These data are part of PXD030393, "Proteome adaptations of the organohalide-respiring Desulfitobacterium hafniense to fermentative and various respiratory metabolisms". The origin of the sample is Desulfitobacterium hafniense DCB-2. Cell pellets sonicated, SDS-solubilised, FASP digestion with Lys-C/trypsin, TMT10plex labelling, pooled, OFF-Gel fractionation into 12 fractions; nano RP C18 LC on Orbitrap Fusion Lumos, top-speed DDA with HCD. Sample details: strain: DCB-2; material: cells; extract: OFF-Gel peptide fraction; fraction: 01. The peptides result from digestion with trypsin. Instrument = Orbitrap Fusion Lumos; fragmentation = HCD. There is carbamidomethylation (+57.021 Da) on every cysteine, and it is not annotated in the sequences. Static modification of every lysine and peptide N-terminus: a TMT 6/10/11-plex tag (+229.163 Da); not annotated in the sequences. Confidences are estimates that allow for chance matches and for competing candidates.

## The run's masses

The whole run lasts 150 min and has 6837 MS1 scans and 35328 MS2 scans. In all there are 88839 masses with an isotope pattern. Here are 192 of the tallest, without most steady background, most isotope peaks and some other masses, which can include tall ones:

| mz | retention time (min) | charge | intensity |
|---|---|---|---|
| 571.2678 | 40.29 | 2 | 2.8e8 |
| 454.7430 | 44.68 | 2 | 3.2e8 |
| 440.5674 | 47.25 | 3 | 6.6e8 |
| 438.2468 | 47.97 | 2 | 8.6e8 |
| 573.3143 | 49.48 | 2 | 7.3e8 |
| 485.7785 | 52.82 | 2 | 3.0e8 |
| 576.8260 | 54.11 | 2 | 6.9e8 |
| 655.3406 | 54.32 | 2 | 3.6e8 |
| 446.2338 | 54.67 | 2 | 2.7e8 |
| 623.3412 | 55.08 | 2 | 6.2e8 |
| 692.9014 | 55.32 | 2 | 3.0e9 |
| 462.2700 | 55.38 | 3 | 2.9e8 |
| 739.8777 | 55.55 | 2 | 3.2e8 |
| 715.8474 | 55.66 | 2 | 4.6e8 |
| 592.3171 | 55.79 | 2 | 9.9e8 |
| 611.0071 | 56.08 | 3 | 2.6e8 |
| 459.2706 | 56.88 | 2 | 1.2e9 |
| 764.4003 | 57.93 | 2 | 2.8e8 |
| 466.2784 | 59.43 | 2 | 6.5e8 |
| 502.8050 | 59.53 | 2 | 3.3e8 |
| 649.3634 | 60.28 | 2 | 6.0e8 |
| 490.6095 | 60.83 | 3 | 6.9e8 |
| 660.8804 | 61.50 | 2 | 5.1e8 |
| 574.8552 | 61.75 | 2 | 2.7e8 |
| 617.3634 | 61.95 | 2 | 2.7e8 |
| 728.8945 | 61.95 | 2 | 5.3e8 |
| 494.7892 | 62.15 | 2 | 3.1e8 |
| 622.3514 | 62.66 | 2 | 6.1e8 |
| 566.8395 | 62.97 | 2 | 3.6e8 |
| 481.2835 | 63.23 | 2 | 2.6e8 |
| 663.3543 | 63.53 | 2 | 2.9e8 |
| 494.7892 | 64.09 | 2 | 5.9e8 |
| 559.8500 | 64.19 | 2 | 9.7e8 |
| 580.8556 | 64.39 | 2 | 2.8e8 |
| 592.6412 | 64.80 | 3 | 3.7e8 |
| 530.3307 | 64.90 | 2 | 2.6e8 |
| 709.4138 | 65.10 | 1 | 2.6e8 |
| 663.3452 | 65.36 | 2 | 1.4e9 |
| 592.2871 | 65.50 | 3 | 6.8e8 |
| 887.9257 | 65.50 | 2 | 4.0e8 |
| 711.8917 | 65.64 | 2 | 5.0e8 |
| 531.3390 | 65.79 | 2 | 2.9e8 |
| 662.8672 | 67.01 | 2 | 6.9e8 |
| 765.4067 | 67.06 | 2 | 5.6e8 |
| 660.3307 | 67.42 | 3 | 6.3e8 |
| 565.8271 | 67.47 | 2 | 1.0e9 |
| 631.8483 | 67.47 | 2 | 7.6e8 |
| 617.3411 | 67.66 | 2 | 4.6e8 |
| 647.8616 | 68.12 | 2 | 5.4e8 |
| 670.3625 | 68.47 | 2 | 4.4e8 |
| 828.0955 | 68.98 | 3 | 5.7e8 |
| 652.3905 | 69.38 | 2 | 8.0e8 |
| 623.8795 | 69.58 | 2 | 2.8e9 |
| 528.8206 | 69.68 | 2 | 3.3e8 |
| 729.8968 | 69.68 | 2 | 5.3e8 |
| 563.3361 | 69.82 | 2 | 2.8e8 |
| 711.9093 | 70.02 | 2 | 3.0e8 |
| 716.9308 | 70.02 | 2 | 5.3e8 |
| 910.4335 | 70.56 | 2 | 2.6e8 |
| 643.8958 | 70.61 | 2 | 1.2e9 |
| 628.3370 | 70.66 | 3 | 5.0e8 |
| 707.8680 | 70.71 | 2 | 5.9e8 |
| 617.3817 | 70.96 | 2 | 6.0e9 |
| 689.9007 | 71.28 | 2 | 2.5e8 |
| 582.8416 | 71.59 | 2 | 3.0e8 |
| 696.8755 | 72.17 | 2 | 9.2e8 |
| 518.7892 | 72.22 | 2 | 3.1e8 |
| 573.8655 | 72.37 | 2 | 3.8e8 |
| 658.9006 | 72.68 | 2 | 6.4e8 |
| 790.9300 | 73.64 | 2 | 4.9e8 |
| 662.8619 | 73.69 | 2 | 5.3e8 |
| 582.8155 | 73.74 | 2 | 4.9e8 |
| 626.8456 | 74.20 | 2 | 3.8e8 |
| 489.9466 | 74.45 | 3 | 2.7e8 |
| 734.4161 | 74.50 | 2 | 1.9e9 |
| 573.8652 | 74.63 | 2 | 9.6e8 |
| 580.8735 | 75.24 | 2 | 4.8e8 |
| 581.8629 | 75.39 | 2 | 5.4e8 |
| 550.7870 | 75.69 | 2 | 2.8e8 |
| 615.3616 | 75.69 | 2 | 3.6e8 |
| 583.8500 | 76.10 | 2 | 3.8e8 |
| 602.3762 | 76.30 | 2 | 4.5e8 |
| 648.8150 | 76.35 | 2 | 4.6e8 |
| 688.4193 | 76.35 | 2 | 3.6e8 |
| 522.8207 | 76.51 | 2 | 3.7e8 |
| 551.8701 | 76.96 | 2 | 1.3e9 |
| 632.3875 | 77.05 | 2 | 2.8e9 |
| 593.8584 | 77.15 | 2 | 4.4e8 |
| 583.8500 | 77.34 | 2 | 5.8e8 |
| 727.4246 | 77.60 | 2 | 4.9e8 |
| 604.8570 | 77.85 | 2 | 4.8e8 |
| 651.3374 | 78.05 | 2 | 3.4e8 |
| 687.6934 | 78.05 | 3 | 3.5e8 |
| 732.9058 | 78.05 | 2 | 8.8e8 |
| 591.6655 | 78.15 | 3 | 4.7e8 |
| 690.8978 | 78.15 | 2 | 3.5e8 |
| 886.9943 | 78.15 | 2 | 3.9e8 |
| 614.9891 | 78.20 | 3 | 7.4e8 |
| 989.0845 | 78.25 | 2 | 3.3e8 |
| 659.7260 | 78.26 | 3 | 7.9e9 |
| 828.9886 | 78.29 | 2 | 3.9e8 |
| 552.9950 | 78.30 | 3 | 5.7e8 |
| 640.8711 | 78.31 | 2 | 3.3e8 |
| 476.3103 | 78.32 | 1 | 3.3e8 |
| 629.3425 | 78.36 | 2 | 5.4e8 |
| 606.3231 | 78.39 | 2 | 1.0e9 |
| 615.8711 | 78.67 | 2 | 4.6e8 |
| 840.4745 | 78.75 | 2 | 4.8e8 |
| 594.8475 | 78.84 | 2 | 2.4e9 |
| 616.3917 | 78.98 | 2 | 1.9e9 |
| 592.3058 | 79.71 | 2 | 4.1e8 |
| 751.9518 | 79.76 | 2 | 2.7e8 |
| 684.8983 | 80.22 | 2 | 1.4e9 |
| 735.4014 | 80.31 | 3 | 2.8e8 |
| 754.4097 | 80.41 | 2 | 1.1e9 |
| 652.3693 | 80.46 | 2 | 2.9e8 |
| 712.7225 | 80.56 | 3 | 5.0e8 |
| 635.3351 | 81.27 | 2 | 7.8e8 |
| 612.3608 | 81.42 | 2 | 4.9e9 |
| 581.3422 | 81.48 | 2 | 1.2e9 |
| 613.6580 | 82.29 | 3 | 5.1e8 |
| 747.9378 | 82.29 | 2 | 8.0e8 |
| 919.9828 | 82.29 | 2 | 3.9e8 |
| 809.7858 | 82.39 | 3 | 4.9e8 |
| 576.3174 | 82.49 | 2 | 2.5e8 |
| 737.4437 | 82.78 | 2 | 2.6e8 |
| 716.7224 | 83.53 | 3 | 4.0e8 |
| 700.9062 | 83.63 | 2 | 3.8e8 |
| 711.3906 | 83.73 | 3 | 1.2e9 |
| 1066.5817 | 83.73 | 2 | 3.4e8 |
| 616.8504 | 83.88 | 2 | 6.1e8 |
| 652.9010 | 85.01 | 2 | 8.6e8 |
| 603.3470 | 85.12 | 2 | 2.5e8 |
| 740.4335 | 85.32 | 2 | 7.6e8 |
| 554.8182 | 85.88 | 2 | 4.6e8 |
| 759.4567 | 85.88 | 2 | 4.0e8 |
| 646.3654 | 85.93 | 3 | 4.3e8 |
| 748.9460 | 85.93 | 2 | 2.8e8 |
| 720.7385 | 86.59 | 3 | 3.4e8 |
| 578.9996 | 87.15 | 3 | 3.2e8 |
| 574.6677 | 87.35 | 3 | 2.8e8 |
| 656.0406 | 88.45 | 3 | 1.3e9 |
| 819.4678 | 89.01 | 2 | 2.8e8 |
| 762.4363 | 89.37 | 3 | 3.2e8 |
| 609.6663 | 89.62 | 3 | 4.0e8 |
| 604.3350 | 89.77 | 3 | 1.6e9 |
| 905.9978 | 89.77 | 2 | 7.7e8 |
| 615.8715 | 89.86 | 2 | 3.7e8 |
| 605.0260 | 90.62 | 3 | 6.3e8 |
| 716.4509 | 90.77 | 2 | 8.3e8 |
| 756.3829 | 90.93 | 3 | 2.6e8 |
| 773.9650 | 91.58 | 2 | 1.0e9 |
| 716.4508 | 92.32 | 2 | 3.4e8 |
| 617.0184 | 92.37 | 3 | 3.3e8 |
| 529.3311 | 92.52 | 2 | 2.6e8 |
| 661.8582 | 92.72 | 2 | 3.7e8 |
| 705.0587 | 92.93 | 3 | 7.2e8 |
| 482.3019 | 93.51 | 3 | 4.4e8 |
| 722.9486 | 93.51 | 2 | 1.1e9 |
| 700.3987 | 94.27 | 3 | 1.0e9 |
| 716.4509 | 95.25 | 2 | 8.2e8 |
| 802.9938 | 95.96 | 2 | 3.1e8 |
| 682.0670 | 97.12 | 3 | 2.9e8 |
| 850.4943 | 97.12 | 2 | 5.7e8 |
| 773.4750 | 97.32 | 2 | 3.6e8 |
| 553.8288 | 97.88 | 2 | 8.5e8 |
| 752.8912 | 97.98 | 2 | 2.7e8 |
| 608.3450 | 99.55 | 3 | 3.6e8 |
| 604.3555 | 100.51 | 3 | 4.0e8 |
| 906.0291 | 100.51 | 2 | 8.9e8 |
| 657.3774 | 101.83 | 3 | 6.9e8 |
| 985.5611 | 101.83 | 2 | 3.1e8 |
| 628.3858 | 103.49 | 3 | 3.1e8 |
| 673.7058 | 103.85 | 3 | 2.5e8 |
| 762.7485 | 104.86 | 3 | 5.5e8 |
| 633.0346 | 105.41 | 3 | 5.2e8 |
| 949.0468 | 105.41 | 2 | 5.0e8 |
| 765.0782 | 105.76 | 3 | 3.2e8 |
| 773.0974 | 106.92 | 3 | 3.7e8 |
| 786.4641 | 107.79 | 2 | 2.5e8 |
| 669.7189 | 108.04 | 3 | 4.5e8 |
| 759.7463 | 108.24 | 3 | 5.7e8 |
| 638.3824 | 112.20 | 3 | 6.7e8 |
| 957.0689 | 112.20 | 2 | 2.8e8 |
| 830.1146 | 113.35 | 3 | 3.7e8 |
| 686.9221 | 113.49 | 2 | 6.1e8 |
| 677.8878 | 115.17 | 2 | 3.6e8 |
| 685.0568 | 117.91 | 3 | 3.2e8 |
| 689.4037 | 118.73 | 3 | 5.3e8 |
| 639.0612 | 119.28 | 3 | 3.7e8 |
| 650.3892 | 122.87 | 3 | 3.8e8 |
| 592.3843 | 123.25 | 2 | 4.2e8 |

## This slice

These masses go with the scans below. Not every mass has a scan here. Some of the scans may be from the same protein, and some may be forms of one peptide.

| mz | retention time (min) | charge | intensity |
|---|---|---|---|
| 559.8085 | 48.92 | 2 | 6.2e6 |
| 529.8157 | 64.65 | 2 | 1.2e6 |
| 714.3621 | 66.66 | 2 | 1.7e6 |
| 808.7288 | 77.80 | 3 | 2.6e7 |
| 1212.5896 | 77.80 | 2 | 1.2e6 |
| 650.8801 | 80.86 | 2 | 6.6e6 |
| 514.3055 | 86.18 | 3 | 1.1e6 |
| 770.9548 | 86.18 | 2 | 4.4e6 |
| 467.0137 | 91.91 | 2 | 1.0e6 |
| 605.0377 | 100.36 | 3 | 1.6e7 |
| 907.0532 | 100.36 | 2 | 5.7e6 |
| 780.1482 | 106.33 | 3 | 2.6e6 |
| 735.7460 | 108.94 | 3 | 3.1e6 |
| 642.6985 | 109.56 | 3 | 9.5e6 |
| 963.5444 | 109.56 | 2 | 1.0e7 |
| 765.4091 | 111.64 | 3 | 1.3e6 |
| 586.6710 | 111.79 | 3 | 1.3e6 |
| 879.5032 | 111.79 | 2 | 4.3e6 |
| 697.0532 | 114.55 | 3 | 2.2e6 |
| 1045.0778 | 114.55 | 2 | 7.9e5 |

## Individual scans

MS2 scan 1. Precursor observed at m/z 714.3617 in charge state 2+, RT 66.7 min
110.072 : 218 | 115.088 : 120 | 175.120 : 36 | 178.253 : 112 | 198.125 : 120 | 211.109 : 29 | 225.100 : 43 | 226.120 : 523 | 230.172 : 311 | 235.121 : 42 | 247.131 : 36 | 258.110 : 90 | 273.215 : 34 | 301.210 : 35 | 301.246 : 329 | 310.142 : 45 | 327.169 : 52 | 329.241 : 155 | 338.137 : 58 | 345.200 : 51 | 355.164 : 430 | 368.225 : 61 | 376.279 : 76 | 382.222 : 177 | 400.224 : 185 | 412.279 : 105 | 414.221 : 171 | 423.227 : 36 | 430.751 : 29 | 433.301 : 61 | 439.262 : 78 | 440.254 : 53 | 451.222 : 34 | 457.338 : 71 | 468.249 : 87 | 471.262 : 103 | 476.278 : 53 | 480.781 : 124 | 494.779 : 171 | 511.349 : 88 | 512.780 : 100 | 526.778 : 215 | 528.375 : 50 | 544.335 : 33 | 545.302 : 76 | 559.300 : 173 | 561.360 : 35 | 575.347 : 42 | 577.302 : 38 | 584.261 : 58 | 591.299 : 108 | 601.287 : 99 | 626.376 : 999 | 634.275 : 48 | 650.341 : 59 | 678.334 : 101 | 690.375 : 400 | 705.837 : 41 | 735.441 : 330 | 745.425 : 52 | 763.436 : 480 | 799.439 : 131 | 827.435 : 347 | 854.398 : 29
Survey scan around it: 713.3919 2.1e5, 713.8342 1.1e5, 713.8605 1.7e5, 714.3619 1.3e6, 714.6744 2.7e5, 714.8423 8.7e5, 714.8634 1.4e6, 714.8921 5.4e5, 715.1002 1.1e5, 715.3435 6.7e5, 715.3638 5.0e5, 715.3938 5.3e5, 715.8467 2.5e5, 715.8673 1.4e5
Best candidate: VM[+15.9949]VDHPQEID - almost certain, 99%
Protein: Fructose-1,6-bisphosphate aldolase, class II (Dhaf_4839, B8FZ82)
Explained peaks: 110.072: immonium H, 230.172: whole tag, 247.131: y2, 301.246: a1, 329.241: b1, 355.164: int(PQE), 412.279: b2-CH4SO, 414.221: b5 2+, 468.249: int(PQEI), 476.278: b2, 511.349: b3-CH4SO, 526.778: b7 2+, 575.347: b3, 584.261: y5-NH3, 591.299: b8 2+, 601.287: y5, 626.376: b4-CH4SO, 690.375: b4, 763.436: b5-CH4SO, 799.439: a5, 827.435: b5

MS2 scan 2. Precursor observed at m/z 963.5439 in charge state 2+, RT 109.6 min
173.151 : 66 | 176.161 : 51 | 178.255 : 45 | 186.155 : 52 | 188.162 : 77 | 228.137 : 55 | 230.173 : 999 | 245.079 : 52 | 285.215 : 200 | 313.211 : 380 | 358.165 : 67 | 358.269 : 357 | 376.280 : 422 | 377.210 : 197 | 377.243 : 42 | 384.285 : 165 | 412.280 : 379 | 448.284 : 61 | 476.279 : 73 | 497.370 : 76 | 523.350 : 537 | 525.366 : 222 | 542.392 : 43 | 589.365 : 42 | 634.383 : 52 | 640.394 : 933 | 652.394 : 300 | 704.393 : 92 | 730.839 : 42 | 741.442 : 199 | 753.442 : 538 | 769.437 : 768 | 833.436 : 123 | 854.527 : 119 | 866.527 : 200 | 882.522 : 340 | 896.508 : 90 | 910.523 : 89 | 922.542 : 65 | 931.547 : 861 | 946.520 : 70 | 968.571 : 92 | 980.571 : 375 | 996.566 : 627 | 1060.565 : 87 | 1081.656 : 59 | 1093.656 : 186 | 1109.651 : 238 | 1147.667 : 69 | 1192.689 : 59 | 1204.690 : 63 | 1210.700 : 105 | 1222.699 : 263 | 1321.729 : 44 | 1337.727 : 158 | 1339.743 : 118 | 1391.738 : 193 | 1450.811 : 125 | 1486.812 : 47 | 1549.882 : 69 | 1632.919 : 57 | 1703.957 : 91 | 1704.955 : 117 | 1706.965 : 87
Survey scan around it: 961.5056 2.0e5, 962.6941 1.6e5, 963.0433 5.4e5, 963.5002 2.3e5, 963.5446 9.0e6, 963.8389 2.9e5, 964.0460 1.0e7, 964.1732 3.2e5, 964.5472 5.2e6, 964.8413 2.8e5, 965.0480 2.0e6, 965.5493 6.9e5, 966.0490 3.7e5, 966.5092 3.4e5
Best candidate: M[+15.9949]VLDEINITEFK - almost certain, 99%
Protein: Band 7 protein (Dhaf_0815, B8FWZ2)
Explained peaks: 230.173: whole tag, 358.165: int(LDE), 358.269: y1-H2O, 376.280: y1, 377.210: b1, 412.280: b2-CH4SO, 448.284: a2, 476.279: b2, 523.350: y2, 525.366: b3-CH4SO, 589.365: b3, 634.383: y3-H2O, 640.394: b4-CH4SO, 652.394: y3, 704.393: b4, 753.442: y4, 769.437: b5-CH4SO, 833.436: b5, 866.527: y5, 882.522: b6-CH4SO, 931.547: precursor-CH4SO 2+, 946.520: b6, 980.571: y6, 996.566: b7-CH4SO, 1060.565: b7, 1093.656: y7, 1109.651: b8-CH4SO, 1204.690: y8-H2O, 1210.700: b9-CH4SO, 1222.699: y8, 1337.727: y9, 1339.743: b10-CH4SO, 1450.811: y10, 1486.812: b11-CH4SO, 1549.882: y11

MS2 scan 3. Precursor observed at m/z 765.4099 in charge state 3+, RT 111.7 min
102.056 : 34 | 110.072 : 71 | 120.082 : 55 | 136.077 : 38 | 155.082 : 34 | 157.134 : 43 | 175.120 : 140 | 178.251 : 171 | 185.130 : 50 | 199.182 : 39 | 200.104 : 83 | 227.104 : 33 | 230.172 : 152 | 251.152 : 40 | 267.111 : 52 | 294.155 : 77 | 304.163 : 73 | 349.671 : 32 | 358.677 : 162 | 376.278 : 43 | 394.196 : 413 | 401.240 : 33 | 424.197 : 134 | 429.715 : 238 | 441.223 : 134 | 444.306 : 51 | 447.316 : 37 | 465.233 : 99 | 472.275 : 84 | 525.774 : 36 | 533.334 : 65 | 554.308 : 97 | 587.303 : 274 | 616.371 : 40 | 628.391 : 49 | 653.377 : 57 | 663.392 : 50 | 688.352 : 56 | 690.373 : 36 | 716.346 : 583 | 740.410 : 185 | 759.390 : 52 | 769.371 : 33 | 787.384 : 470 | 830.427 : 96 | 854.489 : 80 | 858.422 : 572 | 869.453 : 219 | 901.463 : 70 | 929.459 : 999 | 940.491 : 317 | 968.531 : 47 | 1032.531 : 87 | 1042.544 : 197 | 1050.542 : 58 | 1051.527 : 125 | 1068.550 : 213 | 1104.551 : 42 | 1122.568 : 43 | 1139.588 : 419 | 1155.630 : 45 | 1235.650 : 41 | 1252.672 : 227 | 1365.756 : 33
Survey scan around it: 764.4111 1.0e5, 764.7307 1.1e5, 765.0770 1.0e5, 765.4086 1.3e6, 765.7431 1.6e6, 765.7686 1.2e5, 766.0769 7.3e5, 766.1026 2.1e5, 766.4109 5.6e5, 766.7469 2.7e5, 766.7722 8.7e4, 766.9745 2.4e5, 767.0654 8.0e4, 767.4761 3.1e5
Best candidate: GNADEAAAILAQAESVIHER - almost certain, 99%
Protein: Putative competence-damage inducible protein (cinA, B8G081)
Explained peaks: 102.056: immonium E, 110.072: immonium H, 157.134: int(AI-CO), 175.120: y1, 185.130: int(AI), 200.104: int(AQ), 230.172: whole tag, 251.152: int(IH), 267.111: int(HE), 304.163: y2, 401.240: b2, 424.197: y3-NH3, 441.223: y3, 472.275: b3, 525.774: y9-H2O 2+, 554.308: y4, 587.303: b4, 653.377: y5, 688.352: a5, 716.346: b5, 740.410: y6, 759.390: a6, 769.371: b6-H2O, 787.384: b6, 830.427: a7, 858.422: b7, 869.453: y7, 901.463: a8, 929.459: b8, 940.491: y8, 1042.544: b9, 1050.542: y9-H2O, 1051.527: y9-NH3, 1068.550: y9, 1122.568: y10-NH3, 1139.588: y10, 1155.630: b10, 1235.650: y11-NH3, 1252.672: y11, 1365.756: y12

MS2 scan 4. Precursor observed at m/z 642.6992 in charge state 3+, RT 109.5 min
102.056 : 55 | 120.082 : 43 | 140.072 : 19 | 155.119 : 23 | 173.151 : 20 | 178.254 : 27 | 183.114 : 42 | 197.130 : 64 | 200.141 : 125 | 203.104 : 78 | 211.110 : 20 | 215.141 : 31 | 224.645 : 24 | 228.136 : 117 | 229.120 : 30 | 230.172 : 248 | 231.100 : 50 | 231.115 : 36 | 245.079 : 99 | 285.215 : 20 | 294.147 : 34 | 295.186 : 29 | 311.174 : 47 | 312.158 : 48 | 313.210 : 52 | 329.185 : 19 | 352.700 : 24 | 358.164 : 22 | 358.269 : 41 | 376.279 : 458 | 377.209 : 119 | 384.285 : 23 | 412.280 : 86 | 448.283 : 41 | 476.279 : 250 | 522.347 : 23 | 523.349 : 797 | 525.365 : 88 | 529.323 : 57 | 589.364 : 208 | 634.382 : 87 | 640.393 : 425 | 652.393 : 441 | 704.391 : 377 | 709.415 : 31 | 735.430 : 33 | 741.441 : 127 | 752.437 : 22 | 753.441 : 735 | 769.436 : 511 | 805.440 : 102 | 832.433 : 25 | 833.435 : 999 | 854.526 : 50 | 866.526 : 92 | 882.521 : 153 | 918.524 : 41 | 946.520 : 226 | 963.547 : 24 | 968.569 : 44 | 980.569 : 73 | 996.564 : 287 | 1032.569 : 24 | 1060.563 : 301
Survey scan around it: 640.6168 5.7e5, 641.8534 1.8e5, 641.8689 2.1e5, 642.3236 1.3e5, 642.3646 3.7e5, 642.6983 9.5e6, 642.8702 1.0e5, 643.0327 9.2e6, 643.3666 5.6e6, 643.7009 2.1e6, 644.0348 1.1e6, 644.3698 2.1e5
Same neutral mass as scan 2, in a different charge state and at about the same time. The peaks in common include that scan's b6, b7, y1, y2, y3, y4, y5 and y6.
Best candidate: M[+15.9949]VLDEINITEFK - almost certain, 99%
Protein: Band 7 protein (Dhaf_0815, B8FWZ2)
Explained peaks: 102.056: immonium E, 120.082: immonium F, 197.130: int(IT-H2O), 200.141: int(IN-CO), 203.104: int(TE-CO), 215.141: int(IT), 228.136: int(IN), 229.120: int(LD), 230.172: whole tag, 231.100: int(TE), 245.079: int(DE), 311.174: int(NIT-H2O), 329.185: int(NIT), 358.164: int(LDE), 358.269: y1-H2O, 376.279: y1, 377.209: b1, 412.280: b2-CH4SO, 448.283: a2, 476.279: b2, 523.349: y2, 525.365: b3-CH4SO, 589.364: b3, 634.382: y3-H2O, 640.393: b4-CH4SO, 652.393: y3, 704.391: b4, 735.430: y4-H2O, 753.441: y4, 769.436: b5-CH4SO, 805.440: a5, 833.435: b5, 866.526: y5, 882.521: b6-CH4SO, 918.524: a6, 946.520: b6, 963.547: y6-NH3, 980.569: y6, 996.564: b7-CH4SO, 1032.569: a7, 1060.563: b7

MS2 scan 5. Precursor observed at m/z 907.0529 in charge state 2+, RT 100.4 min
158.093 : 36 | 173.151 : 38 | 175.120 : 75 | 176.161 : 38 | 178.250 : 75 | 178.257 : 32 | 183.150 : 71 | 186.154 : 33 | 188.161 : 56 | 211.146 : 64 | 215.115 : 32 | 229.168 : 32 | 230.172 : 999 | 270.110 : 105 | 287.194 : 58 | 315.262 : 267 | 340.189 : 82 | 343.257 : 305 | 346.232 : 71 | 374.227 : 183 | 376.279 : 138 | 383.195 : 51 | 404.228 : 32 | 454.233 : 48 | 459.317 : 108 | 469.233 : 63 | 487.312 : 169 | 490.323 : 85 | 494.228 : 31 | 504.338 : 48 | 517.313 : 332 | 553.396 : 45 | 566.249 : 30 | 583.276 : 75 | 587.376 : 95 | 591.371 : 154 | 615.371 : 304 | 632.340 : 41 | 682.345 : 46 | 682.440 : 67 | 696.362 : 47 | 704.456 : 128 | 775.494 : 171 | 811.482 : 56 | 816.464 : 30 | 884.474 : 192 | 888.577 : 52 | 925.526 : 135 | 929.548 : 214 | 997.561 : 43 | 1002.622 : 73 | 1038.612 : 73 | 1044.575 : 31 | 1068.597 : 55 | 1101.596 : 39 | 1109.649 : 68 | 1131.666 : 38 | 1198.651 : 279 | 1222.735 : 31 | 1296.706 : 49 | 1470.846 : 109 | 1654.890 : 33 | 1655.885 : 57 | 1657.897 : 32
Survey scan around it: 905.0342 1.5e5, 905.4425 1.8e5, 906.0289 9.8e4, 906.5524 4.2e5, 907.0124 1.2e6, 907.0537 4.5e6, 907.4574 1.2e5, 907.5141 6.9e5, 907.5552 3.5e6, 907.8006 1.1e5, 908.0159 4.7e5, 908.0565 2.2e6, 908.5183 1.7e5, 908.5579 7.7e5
Best candidate: LPLEENIALTNK - almost certain, 99%
Protein: Fructose-1,6-bisphosphate aldolase, class II (Dhaf_4839, B8FZ82)
Explained peaks: 230.172: whole tag, 315.262: a1, 340.189: int(PLE), 343.257: b1, 376.279: y1, 469.233: int(PLEE), 490.323: y2, 553.396: b3, 583.276: int(PLEEN), 591.371: y3, 682.440: b4, 696.362: int(PLEENI), 704.456: y4, 775.494: y5, 811.482: b5, 888.577: y6, 925.526: b6, 1002.622: y7, 1038.612: b7, 1109.649: b8, 1131.666: y8, 1222.735: b9, 1470.846: y11

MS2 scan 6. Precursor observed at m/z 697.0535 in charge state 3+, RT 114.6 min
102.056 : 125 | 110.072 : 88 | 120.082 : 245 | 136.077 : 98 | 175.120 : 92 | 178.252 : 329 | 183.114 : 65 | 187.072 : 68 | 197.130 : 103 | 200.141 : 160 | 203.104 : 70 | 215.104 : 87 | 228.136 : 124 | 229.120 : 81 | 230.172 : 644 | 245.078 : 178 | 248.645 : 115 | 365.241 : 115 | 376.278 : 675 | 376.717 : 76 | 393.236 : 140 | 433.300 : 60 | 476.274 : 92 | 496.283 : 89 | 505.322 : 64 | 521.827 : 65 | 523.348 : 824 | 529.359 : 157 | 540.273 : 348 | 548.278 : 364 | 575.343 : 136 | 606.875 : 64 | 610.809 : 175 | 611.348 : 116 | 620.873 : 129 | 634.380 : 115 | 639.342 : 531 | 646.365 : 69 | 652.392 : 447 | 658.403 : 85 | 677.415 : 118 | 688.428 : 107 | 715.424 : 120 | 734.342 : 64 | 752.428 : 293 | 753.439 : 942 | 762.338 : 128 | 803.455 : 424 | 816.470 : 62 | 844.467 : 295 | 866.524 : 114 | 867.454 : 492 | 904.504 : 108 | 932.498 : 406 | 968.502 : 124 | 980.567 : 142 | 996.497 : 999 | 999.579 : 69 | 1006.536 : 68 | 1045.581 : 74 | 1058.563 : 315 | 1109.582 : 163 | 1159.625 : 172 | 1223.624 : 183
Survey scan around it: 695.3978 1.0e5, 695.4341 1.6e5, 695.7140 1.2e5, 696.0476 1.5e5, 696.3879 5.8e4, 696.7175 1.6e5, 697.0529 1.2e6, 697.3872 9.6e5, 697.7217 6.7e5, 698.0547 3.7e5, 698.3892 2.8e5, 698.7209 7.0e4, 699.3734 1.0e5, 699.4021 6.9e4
Relative to scan 4, the neutral mass is about 163.06 Da heavier. Shared peaks include that scan's y1, y2, y3, y4, y5 and y6. Shifted by that mass: scan 4's b1 to 540.273 (b2 here), b2 to 639.342 (b3 here), b3 to 752.428 (b4 here), b4 to 867.454 (b5 here), b5 to 996.497 (b6 here).
Best candidate: YM[+15.9949]VLDEINITEFK - almost certain, 99%
Protein: Band 7 protein (Dhaf_0815, B8FWZ2)
Explained peaks: 102.056: immonium E, 120.082: immonium F, 136.077: immonium Y, 200.141: int(IN-CO), 228.136: int(IN), 229.120: int(LD), 230.172: whole tag, 245.078: int(DE), 365.241: a1, 376.278: y1, 393.236: b1, 476.274: b2-CH4SO, 523.348: y2, 540.273: b2, 575.343: b3-CH4SO, 611.348: a3, 634.380: y3-H2O, 639.342: b3, 652.392: y3, 688.428: b4-CH4SO, 752.428: b4, 753.439: y4, 803.455: b5-CH4SO, 866.524: y5, 867.454: b5, 932.498: b6-CH4SO, 968.502: a6, 980.567: y6, 996.497: b6, 1045.581: b7-CH4SO, 1109.582: b7, 1159.625: b8-CH4SO, 1223.624: b8

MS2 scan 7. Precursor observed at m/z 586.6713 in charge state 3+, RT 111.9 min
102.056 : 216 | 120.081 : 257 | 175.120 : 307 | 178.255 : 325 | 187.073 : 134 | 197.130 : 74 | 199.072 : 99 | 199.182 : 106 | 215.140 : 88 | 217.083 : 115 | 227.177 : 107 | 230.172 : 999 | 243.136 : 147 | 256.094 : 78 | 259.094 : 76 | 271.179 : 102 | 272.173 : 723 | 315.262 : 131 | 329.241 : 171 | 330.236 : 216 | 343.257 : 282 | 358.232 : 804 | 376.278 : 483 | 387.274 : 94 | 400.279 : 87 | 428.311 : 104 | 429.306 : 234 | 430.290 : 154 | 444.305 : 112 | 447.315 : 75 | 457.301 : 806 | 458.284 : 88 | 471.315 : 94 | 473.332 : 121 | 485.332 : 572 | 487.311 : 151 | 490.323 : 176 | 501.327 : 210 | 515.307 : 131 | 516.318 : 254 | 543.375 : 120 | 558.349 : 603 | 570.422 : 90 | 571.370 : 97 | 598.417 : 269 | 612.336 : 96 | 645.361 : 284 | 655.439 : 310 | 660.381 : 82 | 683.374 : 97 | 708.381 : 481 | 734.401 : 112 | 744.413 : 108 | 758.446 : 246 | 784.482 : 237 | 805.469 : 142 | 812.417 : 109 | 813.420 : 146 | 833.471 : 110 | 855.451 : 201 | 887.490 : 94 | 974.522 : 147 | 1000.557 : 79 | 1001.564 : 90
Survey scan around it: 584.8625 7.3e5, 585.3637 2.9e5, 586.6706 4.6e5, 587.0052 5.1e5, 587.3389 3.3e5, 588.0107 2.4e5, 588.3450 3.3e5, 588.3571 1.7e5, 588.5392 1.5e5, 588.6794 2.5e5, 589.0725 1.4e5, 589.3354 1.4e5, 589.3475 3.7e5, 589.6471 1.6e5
Best candidate: VVGLGESELEEVLR - almost certain, 99%
Protein: Putative competence-damage inducible protein (cinA, B8G081)
Explained peaks: 102.056: immonium E, 175.120: y1, 230.172: whole tag, 271.179: y2-NH3, 329.241: b1, 387.274: y3, 428.311: b2, 485.332: b3, 516.318: y4, 570.422: a4, 598.417: b4, 645.361: y5, 655.439: b5, 758.446: y6, 784.482: b6, 887.490: y7, 974.522: y8, 1000.557: b8, 1001.564: b8 isotope

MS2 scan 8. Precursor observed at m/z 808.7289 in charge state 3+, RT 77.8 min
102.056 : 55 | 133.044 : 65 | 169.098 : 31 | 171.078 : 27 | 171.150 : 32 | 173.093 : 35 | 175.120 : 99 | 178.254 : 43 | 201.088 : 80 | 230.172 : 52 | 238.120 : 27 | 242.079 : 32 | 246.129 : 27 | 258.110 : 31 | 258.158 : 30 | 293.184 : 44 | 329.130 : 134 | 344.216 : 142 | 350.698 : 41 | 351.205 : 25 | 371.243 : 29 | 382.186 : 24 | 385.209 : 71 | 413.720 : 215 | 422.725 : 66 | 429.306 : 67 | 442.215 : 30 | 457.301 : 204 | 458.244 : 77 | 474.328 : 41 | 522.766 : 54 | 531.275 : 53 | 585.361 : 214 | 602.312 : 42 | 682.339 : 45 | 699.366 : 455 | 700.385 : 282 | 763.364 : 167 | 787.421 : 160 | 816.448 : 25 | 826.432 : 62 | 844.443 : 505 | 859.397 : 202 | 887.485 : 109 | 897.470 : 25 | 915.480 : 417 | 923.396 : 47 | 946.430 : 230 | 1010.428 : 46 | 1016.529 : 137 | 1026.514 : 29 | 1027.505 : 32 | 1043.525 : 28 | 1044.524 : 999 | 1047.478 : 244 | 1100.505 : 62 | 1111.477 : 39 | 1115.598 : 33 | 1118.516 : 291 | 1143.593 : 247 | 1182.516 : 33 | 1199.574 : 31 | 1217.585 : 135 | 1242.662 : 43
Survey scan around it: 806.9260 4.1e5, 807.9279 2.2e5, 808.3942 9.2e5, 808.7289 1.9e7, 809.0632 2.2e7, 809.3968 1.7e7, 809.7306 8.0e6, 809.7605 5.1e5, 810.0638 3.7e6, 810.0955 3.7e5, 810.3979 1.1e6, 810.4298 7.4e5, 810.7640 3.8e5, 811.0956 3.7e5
Best candidate: NIQDSGAEVVATSCPACIM[+15.9949]R - almost certain, 99%
Protein: Glycolate oxidase iron-sulfur subunit (Dhaf_4384, B8FVI7)
Explained peaks: 102.056: immonium E, 133.044: immonium C(cam), 169.098: int(PA), 173.093: int(AT), 175.120: y1, 201.088: int(AE), 230.172: whole tag, 258.110: int(GAE), 258.158: y2-CH4SO, 329.130: int(CPA), 344.216: b1, 371.243: y3-CH4SO, 382.186: y6 2+, 429.306: a2, 442.215: int(PACI), 457.301: b2, 531.275: y4-CH4SO, 585.361: b3, 602.312: y5-CH4SO, 699.366: y6-CH4SO, 700.385: b4, 763.364: y6, 787.421: b5, 816.448: a6, 826.432: b6-H2O, 844.443: b6, 859.397: y7-CH4SO, 887.485: a7, 897.470: b7-H2O, 915.480: b7, 923.396: y7, 946.430: y8-CH4SO, 1010.428: y8, 1016.529: a8, 1026.514: b8-H2O, 1027.505: b8-NH3, 1044.524: b8, 1047.478: y9-CH4SO, 1111.477: y9, 1115.598: a9, 1118.516: y10-CH4SO, 1143.593: b9, 1182.516: y10, 1217.585: y11-CH4SO, 1242.662: b10

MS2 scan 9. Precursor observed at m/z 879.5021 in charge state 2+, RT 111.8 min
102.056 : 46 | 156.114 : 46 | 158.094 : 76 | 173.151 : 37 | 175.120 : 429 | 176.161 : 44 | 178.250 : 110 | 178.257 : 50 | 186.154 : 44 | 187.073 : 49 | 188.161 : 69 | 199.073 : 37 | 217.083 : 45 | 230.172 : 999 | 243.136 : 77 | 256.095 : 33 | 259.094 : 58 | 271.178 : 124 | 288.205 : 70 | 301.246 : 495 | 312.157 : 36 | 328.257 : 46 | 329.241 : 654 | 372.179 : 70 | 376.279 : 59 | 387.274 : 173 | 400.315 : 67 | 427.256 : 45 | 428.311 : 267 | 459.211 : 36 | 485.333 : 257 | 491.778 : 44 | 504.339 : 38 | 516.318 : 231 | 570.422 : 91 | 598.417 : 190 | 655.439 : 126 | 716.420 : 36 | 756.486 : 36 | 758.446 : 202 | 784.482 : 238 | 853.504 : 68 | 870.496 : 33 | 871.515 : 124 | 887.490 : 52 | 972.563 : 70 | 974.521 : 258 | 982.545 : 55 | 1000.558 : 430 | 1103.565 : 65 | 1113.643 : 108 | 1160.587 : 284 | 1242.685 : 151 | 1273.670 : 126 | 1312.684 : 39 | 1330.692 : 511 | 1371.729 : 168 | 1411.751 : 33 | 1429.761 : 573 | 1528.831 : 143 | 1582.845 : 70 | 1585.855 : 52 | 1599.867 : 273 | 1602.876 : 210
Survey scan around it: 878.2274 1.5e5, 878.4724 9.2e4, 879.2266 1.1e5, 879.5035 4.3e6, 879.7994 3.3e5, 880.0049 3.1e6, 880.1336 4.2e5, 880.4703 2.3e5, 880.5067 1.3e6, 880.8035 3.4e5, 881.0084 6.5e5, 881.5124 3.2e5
The same neutral mass as scan 7, in a different charge state and at about the same time. The peaks in common include scan 7's b6, b8, y1, y3, y4, y6, y7 and y8.
Best candidate: VVGLGESELEEVLR - almost certain, 99%
Protein: Putative competence-damage inducible protein (cinA, B8G081)
Explained peaks: 102.056: immonium E, 158.094: y1-NH3, 175.120: y1, 187.073: int(GE), 199.073: int(ES-H2O), 217.083: int(ES), 230.172: whole tag, 243.136: int(EL), 259.094: int(EE), 271.178: y2-NH3, 288.205: y2, 301.246: a1, 329.241: b1, 372.179: int(ELE), 387.274: y3, 400.315: a2, 428.311: b2, 459.211: int(ESEL), 485.333: b3, 516.318: y4, 570.422: a4, 598.417: b4, 655.439: b5, 756.486: a6, 758.446: y6, 784.482: b6, 853.504: b7-H2O, 870.496: precursor-H2O 2+, 871.515: b7, 887.490: y7, 972.563: a8, 974.521: y8, 982.545: b8-H2O, 1000.558: b8, 1103.565: y9, 1113.643: b9, 1160.587: y10, 1242.685: b10, 1273.670: y11, 1312.684: y12-H2O, 1330.692: y12, 1371.729: b11, 1411.751: y13-H2O, 1429.761: y13

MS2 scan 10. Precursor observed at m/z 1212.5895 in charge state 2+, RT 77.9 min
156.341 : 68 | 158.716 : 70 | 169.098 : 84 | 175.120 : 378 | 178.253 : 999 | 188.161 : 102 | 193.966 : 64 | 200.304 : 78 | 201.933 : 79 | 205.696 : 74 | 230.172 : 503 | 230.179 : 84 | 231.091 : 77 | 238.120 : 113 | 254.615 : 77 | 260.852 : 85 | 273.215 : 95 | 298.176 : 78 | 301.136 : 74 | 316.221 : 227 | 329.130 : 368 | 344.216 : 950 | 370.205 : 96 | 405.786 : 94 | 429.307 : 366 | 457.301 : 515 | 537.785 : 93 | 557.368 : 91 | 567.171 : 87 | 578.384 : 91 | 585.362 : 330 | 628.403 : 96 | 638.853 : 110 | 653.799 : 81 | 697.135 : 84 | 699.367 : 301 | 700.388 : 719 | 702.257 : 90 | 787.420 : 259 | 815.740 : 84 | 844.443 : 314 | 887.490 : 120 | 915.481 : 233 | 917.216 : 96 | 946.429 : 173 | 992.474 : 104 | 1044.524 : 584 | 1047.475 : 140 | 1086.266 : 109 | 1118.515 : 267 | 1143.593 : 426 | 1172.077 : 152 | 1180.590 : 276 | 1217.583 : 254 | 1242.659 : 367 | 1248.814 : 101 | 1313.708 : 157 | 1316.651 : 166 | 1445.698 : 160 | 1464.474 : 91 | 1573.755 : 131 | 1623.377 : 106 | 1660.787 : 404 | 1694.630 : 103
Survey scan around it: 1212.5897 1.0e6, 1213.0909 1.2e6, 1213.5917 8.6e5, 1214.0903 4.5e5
The same neutral mass as scan 8, in a different charge state and at about the same time. Recurring here: scan 8's b4, b5, b6, b7, b8, b9, b10 and y1.
Best candidate: NIQDSGAEVVATSCPACIM[+15.9949]R - almost certain, 99%
Protein: Glycolate oxidase iron-sulfur subunit (Dhaf_4384, B8FVI7)
Explained peaks: 169.098: int(PA), 175.120: y1, 230.172: whole tag, 316.221: a1, 329.130: int(CPA), 344.216: b1, 429.307: a2, 457.301: b2, 557.368: a3, 585.362: b3, 699.367: y6-CH4SO, 700.388: b4, 787.420: b5, 844.443: b6, 887.490: a7, 915.481: b7, 946.429: y8-CH4SO, 1044.524: b8, 1047.475: y9-CH4SO, 1118.515: y10-CH4SO, 1143.593: b9, 1180.590: precursor-CH4SO 2+, 1217.583: y11-CH4SO, 1242.659: b10, 1313.708: b11, 1316.651: y12-CH4SO, 1445.698: y13-CH4SO, 1573.755: y15-CH4SO, 1660.787: y16-CH4SO

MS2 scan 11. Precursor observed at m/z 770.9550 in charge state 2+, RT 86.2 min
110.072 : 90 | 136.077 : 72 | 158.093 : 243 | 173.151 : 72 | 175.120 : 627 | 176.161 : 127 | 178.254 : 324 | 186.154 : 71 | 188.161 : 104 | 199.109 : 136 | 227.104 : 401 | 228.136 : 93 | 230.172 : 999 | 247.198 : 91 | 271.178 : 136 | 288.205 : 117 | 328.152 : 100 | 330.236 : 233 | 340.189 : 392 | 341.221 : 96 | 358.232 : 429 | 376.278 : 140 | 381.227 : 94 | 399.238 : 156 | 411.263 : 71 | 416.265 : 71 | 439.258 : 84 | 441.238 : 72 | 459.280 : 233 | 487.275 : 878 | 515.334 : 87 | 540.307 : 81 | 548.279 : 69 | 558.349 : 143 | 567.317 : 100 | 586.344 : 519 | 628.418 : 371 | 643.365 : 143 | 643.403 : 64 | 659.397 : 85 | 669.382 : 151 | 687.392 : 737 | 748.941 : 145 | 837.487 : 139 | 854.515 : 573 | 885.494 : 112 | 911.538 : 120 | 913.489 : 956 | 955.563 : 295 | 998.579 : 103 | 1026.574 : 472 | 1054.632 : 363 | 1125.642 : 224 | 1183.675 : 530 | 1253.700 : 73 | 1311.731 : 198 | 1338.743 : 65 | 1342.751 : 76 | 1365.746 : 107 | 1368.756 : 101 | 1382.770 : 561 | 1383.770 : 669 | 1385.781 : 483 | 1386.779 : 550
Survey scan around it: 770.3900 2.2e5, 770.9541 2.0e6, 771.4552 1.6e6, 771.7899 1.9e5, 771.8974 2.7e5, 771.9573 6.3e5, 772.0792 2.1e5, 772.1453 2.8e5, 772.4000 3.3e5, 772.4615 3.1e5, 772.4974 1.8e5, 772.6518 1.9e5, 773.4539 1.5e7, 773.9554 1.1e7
Best candidate: QEVTPELVQLR - almost certain, 99%
Protein: Band 7 protein (Dhaf_0815, B8FWZ2)
Explained peaks: 158.093: y1-NH3, 175.120: y1, 199.109: int(TP), 227.104: int(PE), 228.136: int(VQ), 230.172: whole tag, 271.178: y2-NH3, 288.205: y2, 328.152: int(TPE), 330.236: a1, 340.189: int(PEL), 341.221: int(LVQ), 358.232: b1, 399.238: y3-NH3, 416.265: y3, 439.258: int(PELV), 441.238: int(TPEL), 459.280: a2, 487.275: b2, 515.334: y4, 558.349: a3, 567.317: int(PELVQ), 586.344: b3, 628.418: y5, 659.397: a4, 669.382: b4-H2O, 687.392: b4, 837.487: y7-NH3, 854.515: y7, 885.494: a6, 913.489: b6, 955.563: y8, 998.579: a7, 1026.574: b7, 1054.632: y9, 1125.642: b8, 1183.675: y10, 1253.700: b9

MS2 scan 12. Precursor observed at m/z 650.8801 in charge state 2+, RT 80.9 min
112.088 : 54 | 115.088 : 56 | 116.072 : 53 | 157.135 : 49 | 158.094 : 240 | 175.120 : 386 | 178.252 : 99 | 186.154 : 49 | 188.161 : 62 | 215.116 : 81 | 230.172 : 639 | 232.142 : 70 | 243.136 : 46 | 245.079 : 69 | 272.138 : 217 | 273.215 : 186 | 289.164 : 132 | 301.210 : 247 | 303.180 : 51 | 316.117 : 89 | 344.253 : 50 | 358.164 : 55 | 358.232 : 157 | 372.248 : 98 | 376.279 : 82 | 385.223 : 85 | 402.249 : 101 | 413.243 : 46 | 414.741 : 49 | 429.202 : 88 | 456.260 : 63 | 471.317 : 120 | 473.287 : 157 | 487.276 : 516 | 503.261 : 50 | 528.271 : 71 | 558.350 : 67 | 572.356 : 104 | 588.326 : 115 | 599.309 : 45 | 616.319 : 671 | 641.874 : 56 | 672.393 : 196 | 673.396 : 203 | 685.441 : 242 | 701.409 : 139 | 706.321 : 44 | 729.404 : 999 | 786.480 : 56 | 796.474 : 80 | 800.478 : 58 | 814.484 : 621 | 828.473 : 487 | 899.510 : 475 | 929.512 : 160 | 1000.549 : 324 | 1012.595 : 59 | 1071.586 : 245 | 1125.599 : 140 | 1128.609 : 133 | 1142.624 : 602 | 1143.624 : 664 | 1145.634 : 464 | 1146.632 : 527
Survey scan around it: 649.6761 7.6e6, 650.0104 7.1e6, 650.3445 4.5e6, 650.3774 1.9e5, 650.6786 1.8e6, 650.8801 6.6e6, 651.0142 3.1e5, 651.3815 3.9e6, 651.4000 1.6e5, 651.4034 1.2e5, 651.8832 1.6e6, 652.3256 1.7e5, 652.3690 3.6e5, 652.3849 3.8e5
Best candidate: AADELVAIGGR - almost certain, 99%
Protein: RQC domain-containing protein (Dhaf_3918, B8FSE5)
Explained peaks: 112.088: immonium R-NH3, 158.094: y1-NH3, 175.120: y1, 215.116: y2-NH3, 230.172: whole tag, 232.142: y2, 243.136: int(EL), 245.079: int(DE), 272.138: y3-NH3, 273.215: a1, 289.164: y3, 301.210: b1, 316.117: int(ADE), 344.253: a2, 358.164: int(DEL), 372.248: b2, 385.223: y4-NH3, 402.249: y4, 413.243: int(ELVA), 429.202: int(ADEL), 456.260: y5-NH3, 473.287: y5, 487.276: b3, 572.356: y6, 588.326: a4, 616.319: b4, 641.874: precursor-H2O 2+, 685.441: y7, 701.409: a5, 729.404: b5, 796.474: y8-H2O, 800.478: a6, 814.484: y8, 828.473: b6, 899.510: b7, 929.512: y9, 1000.549: y10, 1012.595: b8

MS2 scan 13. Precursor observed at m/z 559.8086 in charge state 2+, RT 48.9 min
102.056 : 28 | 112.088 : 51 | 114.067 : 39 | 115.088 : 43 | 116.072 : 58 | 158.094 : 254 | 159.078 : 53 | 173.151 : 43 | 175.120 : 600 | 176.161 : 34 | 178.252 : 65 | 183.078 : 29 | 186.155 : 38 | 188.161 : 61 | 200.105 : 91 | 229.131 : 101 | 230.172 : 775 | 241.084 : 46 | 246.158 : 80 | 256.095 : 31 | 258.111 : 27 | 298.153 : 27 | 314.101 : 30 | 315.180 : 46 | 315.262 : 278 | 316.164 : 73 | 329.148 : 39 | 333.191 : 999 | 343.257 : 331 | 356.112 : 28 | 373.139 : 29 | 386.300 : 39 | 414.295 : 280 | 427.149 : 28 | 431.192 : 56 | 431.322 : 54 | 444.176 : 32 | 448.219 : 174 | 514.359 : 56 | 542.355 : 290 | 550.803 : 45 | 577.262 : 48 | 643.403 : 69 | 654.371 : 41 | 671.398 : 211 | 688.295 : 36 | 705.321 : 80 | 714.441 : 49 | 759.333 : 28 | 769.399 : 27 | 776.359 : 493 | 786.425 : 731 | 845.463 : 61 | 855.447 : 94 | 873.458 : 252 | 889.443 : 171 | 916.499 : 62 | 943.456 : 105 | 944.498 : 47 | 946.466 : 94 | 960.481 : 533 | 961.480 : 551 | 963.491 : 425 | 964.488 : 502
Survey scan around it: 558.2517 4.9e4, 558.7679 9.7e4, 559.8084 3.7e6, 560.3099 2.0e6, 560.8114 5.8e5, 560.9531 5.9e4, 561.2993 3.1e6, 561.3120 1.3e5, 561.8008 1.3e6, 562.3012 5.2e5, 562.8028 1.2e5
Best candidate: IAQEDSAR - almost certain, 99%
Protein: Putative competence-damage inducible protein (cinA, B8G081)
Explained peaks: 102.056: immonium E, 112.088: immonium R-NH3, 158.094: y1-NH3, 159.078: int(SA), 175.120: y1, 200.105: int(AQ), 229.131: y2-NH3, 230.172: whole tag, 246.158: y2, 258.111: int(QE), 315.180: y3-H2O, 315.262: a1, 316.164: y3-NH3, 329.148: int(AQE), 333.191: y3, 343.257: b1, 373.139: int(QED), 386.300: a2, 414.295: b2, 431.192: y4-NH3, 444.176: int(AQED), 448.219: y4, 514.359: a3, 542.355: b3, 550.803: precursor-H2O 2+, 577.262: y5, 643.403: a4, 654.371: b4-NH3, 671.398: b4, 688.295: y6-NH3, 705.321: y6, 759.333: y7-NH3, 769.399: b5-NH3, 776.359: y7, 786.425: b5, 845.463: a6, 855.447: b6-H2O, 873.458: b6, 916.499: a7, 944.498: b7

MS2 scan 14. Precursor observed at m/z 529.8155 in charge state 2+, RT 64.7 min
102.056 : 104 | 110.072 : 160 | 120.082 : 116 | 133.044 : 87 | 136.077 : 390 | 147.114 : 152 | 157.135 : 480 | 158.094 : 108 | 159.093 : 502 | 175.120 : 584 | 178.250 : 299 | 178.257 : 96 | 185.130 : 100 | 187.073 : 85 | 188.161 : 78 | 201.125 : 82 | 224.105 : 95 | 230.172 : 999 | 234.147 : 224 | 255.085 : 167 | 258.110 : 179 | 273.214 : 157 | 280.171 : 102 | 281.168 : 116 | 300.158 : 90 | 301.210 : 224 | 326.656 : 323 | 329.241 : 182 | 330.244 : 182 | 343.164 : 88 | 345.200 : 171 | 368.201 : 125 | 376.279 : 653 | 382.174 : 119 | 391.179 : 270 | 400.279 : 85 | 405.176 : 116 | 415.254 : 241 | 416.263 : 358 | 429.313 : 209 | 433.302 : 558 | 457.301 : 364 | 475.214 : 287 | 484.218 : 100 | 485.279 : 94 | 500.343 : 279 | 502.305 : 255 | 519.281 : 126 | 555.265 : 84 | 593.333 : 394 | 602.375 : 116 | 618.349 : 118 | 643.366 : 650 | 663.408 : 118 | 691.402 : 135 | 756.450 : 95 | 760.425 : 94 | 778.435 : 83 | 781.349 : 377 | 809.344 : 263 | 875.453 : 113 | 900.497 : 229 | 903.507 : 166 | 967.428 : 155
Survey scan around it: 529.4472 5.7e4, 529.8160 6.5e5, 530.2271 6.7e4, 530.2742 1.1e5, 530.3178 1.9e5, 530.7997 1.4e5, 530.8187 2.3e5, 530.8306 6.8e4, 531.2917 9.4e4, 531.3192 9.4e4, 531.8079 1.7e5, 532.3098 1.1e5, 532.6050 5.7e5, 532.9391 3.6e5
Best candidate: ANLDLQR - highly likely, 90%
Protein: Band 7 protein (Dhaf_0815, B8FWZ2)
Explained peaks: 158.094: y1-NH3, 175.120: y1, 230.172: whole tag, 273.214: a1, 301.210: b1, 415.254: b2, 416.263: y3, 500.343: a3, 643.366: b4, 756.450: b5

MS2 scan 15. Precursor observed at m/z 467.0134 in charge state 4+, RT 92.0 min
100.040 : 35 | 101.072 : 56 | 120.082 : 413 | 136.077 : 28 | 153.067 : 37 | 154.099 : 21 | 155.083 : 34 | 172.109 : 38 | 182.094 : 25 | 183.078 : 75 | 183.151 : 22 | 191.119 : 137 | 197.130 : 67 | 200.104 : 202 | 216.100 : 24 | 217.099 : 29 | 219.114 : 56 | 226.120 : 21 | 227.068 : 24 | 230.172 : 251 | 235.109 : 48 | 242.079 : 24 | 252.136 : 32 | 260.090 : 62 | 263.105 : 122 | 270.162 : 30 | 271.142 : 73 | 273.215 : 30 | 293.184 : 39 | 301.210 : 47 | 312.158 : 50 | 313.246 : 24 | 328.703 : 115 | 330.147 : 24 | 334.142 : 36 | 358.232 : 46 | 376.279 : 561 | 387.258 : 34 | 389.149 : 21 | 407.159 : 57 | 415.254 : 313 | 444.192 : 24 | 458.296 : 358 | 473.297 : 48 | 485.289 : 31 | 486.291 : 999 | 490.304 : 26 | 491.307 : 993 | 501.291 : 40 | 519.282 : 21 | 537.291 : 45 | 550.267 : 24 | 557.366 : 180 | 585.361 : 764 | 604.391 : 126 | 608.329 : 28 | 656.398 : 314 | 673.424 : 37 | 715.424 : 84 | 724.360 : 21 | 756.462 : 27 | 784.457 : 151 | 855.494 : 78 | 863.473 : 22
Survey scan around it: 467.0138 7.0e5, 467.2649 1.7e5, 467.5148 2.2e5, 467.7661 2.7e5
Best candidate: unknown

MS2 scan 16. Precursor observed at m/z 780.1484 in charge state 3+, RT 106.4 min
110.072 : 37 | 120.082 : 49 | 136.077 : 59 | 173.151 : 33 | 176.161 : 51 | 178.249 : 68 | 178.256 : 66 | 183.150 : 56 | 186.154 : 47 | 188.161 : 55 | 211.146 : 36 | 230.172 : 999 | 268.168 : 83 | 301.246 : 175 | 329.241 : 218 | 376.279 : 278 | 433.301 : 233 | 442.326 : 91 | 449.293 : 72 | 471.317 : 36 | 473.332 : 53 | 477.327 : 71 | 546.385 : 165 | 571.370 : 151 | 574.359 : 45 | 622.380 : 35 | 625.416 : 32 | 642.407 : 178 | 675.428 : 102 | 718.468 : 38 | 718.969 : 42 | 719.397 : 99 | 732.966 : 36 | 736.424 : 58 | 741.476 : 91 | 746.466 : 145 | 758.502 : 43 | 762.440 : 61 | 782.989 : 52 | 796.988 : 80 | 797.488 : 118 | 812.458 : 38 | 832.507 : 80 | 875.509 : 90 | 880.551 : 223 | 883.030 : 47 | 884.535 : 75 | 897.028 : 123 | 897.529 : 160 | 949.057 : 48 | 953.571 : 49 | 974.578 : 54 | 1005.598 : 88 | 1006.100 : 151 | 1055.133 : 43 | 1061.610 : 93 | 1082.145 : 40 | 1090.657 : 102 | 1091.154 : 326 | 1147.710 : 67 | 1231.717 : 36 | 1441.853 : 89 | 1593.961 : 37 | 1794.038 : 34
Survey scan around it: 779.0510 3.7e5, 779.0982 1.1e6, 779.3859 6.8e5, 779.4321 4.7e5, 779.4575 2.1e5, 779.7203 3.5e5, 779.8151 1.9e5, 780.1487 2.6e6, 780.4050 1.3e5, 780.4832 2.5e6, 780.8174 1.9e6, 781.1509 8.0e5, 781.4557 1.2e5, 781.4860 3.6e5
Best candidate: VIEAVRPLGISVEAELGK - almost certain, 99%
Protein: Fructose-1,6-bisphosphate aldolase, class II (Dhaf_4839, B8FZ82)
Explained peaks: 183.150: int(PL-CO), 211.146: int(PL), 230.172: whole tag, 268.168: int(PLG), 301.246: a1, 329.241: b1, 376.279: y1, 433.301: y2, 442.326: b2, 449.293: b6 2+, 546.385: y3, 571.370: b3, 574.359: b9-NH3 2+, 642.407: b4, 675.428: y4, 741.476: b5, 746.466: y5, 796.988: b13 2+, 797.488: b13 2+ isotope, 832.507: b14 2+, 875.509: y6, 880.551: b6-NH3, 884.535: y15 2+, 897.028: b15 2+, 897.529: b15 2+ isotope, 949.057: y16 2+, 953.571: b16 2+, 974.578: y7, 1005.598: y17 2+, 1006.100: y17 2+ isotope, 1061.610: y8, 1147.710: b9-NH3, 1231.717: y10, 1441.853: y12

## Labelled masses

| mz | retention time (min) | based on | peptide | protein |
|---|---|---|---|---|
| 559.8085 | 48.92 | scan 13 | IAQEDSAR | cinA |
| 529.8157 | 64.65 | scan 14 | ANLDLQR | Band 7 protein (B8FWZ2) |
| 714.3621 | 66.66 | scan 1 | VM[+15.9949]VDHPQEID | Fructose-1,6-bisphosphate aldolase, class II (B8FZ82) |
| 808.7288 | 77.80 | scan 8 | NIQDSGAEVVATSCPACIM[+15.9949]R | Glycolate oxidase iron-sulfur subunit (B8FVI7) |
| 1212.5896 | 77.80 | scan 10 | NIQDSGAEVVATSCPACIM[+15.9949]R | Glycolate oxidase iron-sulfur subunit (B8FVI7) |
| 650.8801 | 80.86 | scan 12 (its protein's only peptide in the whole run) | AADELVAIGGR | RQC domain-containing protein (B8FSE5) (rests on one peptide) |
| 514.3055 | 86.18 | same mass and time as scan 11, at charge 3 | QEVTPELVQLR | Band 7 protein (B8FWZ2) |
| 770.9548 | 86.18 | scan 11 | QEVTPELVQLR | Band 7 protein (B8FWZ2) |
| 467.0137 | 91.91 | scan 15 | unknown | - |
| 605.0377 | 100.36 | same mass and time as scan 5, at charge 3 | LPLEENIALTNK | Fructose-1,6-bisphosphate aldolase, class II (B8FZ82) |
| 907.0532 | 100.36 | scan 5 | LPLEENIALTNK | Fructose-1,6-bisphosphate aldolase, class II (B8FZ82) |
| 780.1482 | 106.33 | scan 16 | VIEAVRPLGISVEAELGK | Fructose-1,6-bisphosphate aldolase, class II (B8FZ82) |
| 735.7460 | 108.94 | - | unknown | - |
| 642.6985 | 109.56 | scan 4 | M[+15.9949]VLDEINITEFK | Band 7 protein (B8FWZ2) |
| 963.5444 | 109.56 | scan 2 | M[+15.9949]VLDEINITEFK | Band 7 protein (B8FWZ2) |
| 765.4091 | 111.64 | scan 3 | GNADEAAAILAQAESVIHER | cinA |
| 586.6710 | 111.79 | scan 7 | VVGLGESELEEVLR | cinA |
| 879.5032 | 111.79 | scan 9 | VVGLGESELEEVLR | cinA |
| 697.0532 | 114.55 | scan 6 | YM[+15.9949]VLDEINITEFK | Band 7 protein (B8FWZ2) |
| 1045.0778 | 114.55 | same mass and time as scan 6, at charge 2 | YM[+15.9949]VLDEINITEFK | Band 7 protein (B8FWZ2) |

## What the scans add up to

- Scans 1, 5 and 16: 3 peptides of Fructose-1,6-bisphosphate aldolase, class II (Dhaf_4839, B8FZ82). These scans cover residues 108-137 and 246-255 of its 284 residues.
- Scans 2, 4, 6, 11 and 14: 4 peptides of Band 7 protein (Dhaf_0815, B8FWZ2). These scans cover residues 171-183, 205-211 and 235-245 of its 278 residues.
- Scans 3, 7, 9 and 13: 3 peptides of Putative competence-damage inducible protein (cinA, B8G081). These scans cover residues 171-178, 186-199 and 226-245 of its 415 residues.